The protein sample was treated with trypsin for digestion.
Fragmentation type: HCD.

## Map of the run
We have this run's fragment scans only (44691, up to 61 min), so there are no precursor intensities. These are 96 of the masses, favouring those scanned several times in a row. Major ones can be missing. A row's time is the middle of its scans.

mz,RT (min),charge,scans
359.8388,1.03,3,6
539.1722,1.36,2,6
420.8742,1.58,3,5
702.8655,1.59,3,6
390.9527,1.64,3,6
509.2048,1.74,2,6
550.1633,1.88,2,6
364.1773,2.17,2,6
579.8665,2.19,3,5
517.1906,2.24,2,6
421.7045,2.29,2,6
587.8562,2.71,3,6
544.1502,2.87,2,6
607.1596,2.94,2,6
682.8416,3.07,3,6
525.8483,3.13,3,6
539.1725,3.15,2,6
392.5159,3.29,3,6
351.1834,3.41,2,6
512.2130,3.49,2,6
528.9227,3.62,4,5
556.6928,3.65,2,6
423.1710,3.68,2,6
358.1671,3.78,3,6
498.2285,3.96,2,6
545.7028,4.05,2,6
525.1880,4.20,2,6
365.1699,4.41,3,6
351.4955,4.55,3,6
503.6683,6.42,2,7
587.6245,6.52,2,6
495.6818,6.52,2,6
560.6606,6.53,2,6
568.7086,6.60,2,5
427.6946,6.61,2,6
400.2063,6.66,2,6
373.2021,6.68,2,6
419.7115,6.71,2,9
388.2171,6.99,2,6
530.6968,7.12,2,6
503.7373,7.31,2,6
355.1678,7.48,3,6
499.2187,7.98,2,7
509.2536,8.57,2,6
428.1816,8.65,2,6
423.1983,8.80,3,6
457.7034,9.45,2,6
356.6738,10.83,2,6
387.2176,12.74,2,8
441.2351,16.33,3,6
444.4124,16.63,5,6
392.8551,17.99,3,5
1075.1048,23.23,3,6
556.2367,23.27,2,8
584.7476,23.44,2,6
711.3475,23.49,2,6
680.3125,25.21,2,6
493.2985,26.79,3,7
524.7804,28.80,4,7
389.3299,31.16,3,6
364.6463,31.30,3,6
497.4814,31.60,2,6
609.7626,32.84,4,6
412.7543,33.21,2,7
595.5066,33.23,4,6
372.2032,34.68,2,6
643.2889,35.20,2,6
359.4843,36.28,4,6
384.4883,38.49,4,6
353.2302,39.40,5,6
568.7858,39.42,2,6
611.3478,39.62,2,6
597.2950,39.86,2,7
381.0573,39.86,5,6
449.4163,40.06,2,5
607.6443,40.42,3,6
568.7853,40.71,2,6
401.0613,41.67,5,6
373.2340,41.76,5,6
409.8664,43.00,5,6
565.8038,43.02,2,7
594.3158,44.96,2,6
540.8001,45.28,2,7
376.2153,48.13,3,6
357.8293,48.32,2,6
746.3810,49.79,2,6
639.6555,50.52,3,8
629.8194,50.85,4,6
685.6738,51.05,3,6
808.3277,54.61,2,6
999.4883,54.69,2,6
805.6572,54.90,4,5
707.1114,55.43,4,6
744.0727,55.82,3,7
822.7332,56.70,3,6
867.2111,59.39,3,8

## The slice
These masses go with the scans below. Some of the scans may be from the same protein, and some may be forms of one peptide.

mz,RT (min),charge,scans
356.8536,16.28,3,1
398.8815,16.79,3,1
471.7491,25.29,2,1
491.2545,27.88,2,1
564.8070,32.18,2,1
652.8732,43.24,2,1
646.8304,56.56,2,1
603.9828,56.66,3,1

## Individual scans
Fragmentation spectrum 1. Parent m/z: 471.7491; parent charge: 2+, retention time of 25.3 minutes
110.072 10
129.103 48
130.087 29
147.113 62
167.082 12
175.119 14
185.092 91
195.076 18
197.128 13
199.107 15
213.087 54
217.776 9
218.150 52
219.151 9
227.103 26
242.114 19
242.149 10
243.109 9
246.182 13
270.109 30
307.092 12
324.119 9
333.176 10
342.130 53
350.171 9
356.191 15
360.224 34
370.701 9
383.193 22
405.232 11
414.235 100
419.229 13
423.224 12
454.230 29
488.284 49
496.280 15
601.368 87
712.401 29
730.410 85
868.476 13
Potential peptides:
#1 DPELEALR [0.99]
Explained peaks: 175.119 is y1 | 185.092 is a2 | 195.076 is b2-H2O | 199.107 is internal PE-CO | 213.087 is b2 | 227.103 is internal PE | 324.119 is b3-H2O | 342.130 is b3 | 405.232 is y7-H2O^2 | 414.235 is y7^2 | 488.284 is y4 | 601.368 is y5 | 712.401 is y6-H2O | 730.410 is y6

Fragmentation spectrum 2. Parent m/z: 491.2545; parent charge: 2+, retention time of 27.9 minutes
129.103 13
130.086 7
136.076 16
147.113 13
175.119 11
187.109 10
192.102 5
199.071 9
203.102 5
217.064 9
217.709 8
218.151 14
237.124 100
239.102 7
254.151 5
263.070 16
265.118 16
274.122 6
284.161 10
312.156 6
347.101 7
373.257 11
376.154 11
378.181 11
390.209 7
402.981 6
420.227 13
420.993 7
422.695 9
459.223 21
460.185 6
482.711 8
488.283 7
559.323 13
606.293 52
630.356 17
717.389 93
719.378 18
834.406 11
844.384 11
Potential peptides:
#1 TYSAADVVR [0.99]
Explained peaks: 136.076 is imm. Y | 175.119 is y1 | 237.124 is a2 | 265.118 is b2 | 373.257 is y3 | 488.283 is y4 | 559.323 is y5 | 630.356 is y6 | 717.389 is y7
Likely interfering peptide: M[+15.9949]DLGEC[+57.0215]LK, charge 2, m/z 491.23; its peaks: 147.113 is y1 | 263.070 is b2 | 376.154 is b3 | 420.227 is y3 | 606.293 is y5 | 719.378 is y6 | 834.406 is y7

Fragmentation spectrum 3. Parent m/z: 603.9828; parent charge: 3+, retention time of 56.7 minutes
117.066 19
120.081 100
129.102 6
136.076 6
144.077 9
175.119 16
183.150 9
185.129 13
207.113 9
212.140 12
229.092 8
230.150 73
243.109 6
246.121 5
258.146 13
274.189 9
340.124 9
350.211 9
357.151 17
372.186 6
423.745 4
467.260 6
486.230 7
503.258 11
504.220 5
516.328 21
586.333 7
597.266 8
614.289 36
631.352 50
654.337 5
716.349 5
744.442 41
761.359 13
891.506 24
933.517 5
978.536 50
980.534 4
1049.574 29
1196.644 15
Potential peptides:
#1 SMPVAQFSAFLAQAVSR [0.90]
Explained peaks: 120.081 is imm. F | 175.119 is y1 | 185.129 is internal LA | 258.146 is internal AVS | 597.266 is b6-NH3 | 614.289 is b6 | 631.352 is y6 | 654.337 is y12-NH3^2 | 744.442 is y7 | 761.359 is b7 | 891.506 is y8 | 1049.574 is y10 | 1196.644 is y11

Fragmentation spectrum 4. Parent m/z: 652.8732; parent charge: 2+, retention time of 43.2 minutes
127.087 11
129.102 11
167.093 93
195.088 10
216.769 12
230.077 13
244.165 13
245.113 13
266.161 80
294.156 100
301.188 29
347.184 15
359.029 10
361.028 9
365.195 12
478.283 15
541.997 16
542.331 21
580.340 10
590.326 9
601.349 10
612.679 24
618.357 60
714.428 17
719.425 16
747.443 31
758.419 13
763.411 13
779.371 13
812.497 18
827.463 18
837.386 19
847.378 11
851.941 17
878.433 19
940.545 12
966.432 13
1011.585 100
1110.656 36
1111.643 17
Potential peptides:
#1 H[+57.0215]VALYLYQIK [0.30]
#2 [+57.0215]-HVALYLYQIK [0.05]
Positional isomers that this scan does not fully resolve.
Explained peaks (best match): 129.102 is y1-H2O | 167.093 is a1 | 266.161 is a2 | 294.156 is b2 | 347.184 is b3-H2O | 365.195 is b3 | 478.283 is b4 | 827.463 is y6 | 940.545 is y7 | 1011.585 is y8 | 1110.656 is y9

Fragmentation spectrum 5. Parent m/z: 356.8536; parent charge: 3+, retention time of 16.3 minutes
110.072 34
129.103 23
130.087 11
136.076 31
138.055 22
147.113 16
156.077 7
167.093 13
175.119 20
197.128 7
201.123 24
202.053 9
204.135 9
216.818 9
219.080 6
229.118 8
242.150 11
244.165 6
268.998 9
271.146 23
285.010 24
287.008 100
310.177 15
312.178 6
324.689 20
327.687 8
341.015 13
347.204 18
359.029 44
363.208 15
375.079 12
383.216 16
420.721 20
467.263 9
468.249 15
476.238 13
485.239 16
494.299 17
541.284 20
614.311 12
Potential peptides:
#1 VEDALH[+57.0215]ATR [0.90]
Explained peaks: 110.072 is imm. H | 175.119 is y1 | 201.123 is a2 | 229.118 is b2 | 271.146 is y4^2 | 327.687 is y5^2 | 347.204 is y3 | 363.208 is y6^2 | 420.721 is y7^2 | 476.238 is y8-H2O^2 | 485.239 is y8^2 | 541.284 is y4

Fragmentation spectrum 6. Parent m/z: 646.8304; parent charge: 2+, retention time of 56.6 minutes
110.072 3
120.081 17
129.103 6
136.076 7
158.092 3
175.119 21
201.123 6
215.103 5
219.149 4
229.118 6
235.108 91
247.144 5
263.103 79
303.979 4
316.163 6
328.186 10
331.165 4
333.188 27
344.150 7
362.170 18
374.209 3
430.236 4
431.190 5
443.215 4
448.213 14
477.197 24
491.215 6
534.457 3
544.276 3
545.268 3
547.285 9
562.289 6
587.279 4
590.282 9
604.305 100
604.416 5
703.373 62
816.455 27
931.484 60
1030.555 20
Potential peptides:
#1 LEM[+15.9949]SILSQEAR [0.90]
Explained peaks: 158.092 is y1-NH3 | 175.119 is y1 | 362.170 is a3 | 477.197 is b4 | 562.289 is a5 | 590.282 is b5 | 703.373 is b6 | 816.455 is y7

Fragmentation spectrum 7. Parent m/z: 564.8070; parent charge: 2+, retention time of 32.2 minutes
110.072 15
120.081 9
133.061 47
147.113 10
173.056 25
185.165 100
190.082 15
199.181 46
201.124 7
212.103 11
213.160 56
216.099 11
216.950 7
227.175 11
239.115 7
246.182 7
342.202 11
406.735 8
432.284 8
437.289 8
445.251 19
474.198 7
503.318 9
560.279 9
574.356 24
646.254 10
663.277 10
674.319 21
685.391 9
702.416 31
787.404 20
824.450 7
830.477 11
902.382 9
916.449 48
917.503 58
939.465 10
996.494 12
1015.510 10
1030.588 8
Potential peptides:
#1 IVEINDGGVGR [0.99]
Explained peaks: 185.165 is a2 | 213.160 is b2 | 342.202 is b3 | 445.251 is y5 | 560.279 is y6 | 674.319 is y7 | 787.404 is y8 | 916.449 is y9 | 1015.510 is y10
Likely interfering peptide: VLSQQAASVVK, charge 2, m/z 565.33; its peaks: 147.113 is y1 | 246.182 is y2 | 432.284 is y4 | 503.318 is y5 | 574.356 is y6 | 702.416 is y7 | 830.477 is y8 | 917.503 is y9 | 1030.588 is y10

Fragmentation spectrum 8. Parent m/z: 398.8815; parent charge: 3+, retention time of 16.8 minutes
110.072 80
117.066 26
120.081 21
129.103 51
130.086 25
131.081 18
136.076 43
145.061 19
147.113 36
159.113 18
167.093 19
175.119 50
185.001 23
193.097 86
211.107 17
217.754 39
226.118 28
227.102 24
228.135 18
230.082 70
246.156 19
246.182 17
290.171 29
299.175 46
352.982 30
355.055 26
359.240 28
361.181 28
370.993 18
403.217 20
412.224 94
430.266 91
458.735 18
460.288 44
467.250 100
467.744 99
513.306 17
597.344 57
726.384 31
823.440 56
Potential peptides:
#1 GSVQPEHTLAR [0.99]
Explained peaks: 110.072 is imm. H | 117.066 is a2 | 145.061 is b2 | 175.119 is y1 | 226.118 is b3-H2O | 227.102 is internal PE | 228.135 is internal VQ | 246.156 is y2 | 290.171 is y5-H2O^2 | 299.175 is y5^2 | 359.240 is y3 | 403.217 is y7-H2O^2 | 412.224 is y7^2 | 460.288 is y4 | 467.250 is y8-H2O^2 | 467.744 is y8-NH3^2 | 597.344 is y5 | 726.384 is y6 | 823.440 is y7

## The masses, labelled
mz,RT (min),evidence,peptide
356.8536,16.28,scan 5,VEDALH[+57.0215]ATR
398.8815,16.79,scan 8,GSVQPEHTLAR
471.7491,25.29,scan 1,DPELEALR
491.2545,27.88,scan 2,TYSAADVVR
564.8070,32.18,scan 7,IVEINDGGVGR
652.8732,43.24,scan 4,H[+57.0215]VALYLYQIK (only a guess)
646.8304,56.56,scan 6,LEM[+15.9949]SILSQEAR
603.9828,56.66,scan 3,SMPVAQFSAFLAQAVSR